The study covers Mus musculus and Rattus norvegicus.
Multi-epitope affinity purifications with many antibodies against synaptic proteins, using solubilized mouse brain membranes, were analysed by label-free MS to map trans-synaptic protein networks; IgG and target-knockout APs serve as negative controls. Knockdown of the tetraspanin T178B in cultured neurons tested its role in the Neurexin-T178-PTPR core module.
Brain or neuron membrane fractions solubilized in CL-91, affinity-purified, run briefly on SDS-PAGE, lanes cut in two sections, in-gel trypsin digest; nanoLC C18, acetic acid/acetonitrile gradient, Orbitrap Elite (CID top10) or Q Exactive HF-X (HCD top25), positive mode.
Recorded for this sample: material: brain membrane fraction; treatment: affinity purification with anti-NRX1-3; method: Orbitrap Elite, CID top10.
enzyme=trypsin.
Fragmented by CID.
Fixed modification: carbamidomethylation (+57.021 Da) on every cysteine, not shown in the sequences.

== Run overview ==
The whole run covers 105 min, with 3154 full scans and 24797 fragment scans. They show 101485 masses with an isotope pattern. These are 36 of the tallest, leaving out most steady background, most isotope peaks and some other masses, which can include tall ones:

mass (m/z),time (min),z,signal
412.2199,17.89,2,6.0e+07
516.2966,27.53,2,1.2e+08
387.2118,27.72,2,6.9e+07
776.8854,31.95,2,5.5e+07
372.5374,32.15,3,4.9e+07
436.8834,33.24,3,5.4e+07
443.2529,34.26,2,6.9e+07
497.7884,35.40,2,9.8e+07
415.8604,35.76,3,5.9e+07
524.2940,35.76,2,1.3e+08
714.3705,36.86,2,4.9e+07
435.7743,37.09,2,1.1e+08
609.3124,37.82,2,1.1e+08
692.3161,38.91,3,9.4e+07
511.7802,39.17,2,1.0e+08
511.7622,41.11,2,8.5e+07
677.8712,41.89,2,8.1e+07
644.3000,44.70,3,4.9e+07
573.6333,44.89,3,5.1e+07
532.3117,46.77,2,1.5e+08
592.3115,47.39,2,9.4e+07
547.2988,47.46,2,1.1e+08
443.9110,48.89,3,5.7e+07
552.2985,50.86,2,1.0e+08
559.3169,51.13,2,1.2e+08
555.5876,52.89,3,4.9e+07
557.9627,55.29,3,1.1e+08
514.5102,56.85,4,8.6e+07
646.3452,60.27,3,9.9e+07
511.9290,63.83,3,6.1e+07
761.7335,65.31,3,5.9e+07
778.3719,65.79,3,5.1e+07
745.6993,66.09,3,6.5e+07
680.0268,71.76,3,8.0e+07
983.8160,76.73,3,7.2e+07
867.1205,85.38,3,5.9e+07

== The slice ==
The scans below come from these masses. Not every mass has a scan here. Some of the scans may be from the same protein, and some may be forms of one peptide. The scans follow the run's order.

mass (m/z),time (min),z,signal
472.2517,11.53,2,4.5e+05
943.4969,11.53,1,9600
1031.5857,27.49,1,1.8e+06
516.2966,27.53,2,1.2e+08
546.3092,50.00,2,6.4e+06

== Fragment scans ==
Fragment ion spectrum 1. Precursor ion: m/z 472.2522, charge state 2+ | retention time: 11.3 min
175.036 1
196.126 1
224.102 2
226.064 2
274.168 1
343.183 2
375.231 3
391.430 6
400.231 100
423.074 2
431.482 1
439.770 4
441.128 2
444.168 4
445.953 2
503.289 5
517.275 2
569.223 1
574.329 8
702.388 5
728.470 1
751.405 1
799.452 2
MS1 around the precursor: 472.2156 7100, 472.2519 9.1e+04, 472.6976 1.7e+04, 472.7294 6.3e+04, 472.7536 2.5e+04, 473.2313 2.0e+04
Peak labels:
  400.231 y7^2+
  574.329 y5
  503.289 y4
  702.388 y6
  375.231 y3
  343.183 y6-17^2+
  799.452 y7
  224.102 b3-18
Peptide: GSPQAQTVR
Estimated confidence: firm
Other candidates: none found

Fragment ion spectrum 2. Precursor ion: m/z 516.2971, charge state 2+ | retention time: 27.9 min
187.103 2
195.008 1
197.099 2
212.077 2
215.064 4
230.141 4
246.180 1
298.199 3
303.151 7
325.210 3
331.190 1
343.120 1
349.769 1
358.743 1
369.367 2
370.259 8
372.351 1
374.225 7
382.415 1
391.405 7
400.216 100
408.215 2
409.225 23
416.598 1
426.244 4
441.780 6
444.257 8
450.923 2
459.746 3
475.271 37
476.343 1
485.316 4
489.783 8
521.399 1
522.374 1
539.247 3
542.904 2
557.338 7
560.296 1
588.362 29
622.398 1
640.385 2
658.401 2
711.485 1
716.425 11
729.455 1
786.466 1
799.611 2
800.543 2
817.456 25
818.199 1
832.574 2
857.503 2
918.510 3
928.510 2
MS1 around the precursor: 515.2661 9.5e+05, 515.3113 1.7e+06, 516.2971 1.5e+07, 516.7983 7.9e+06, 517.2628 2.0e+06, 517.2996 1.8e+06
Peak labels:
  400.216 y8-18^2+
  475.271 y5
  588.362 y6
  817.456 y8
  409.225 y8^2+
  716.425 y7
  444.257 b4
  374.225 y4
  557.338 b5
  426.244 b4-18
  459.746 y9^2+
  918.510 y9
  640.385 b6-18
  658.401 b6
  857.503 b9
  729.455 b7
  786.466 b8
Peptide: ITTQITAGAR
Estimated confidence: firm
Other candidates: none found

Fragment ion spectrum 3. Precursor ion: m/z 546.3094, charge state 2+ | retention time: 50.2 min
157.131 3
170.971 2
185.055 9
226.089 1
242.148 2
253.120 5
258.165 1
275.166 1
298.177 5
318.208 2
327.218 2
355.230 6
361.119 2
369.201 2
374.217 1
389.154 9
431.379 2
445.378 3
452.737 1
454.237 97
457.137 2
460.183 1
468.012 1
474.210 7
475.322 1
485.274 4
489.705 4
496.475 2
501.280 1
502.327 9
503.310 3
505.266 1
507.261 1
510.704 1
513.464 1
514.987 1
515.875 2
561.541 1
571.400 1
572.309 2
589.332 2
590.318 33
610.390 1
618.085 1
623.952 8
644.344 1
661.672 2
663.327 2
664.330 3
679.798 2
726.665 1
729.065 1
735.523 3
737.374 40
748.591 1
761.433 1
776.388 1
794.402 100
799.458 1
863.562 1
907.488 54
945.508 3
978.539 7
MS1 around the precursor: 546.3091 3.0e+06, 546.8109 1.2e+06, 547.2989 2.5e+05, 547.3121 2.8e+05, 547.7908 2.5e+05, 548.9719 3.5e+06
Peak labels:
  794.402 y7
  454.237 y8^2+
  907.488 y8
  737.374 y6
  590.318 y5
  978.539 y9
  355.230 b4
  485.274 y4-18
  945.508 b9
  157.131 a2
  369.201 y6^2+
  242.148 int. AIG
  589.332 b6
  572.309 y5-18
  776.388 y7-18
  275.166 y2
  799.458 b8-18
Peptide: LAIGFST[Formyl]VQK
Estimated confidence: tentative
Other candidates: LAIGFS[Formyl]TVQK (speculative)

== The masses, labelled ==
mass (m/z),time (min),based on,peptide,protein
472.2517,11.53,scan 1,GSPQAQTVR,Kcnq2 (or a close relative)
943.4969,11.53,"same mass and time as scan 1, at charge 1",GSPQAQTVR,Kcnq2 (or a close relative)
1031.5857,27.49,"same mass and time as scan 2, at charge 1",ITTQITAGAR,Nrxn1
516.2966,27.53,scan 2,ITTQITAGAR,Nrxn1
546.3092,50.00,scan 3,LAIGFST[Formyl]VQK (site uncertain),Nrxn1

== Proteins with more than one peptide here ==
- Scans 2 and 3: 2 peptides of Neurexin-1 (Nrxn1, Q9CS84). These scans cover residues 1016-1025 and 1159-1168 of its 1514 residues.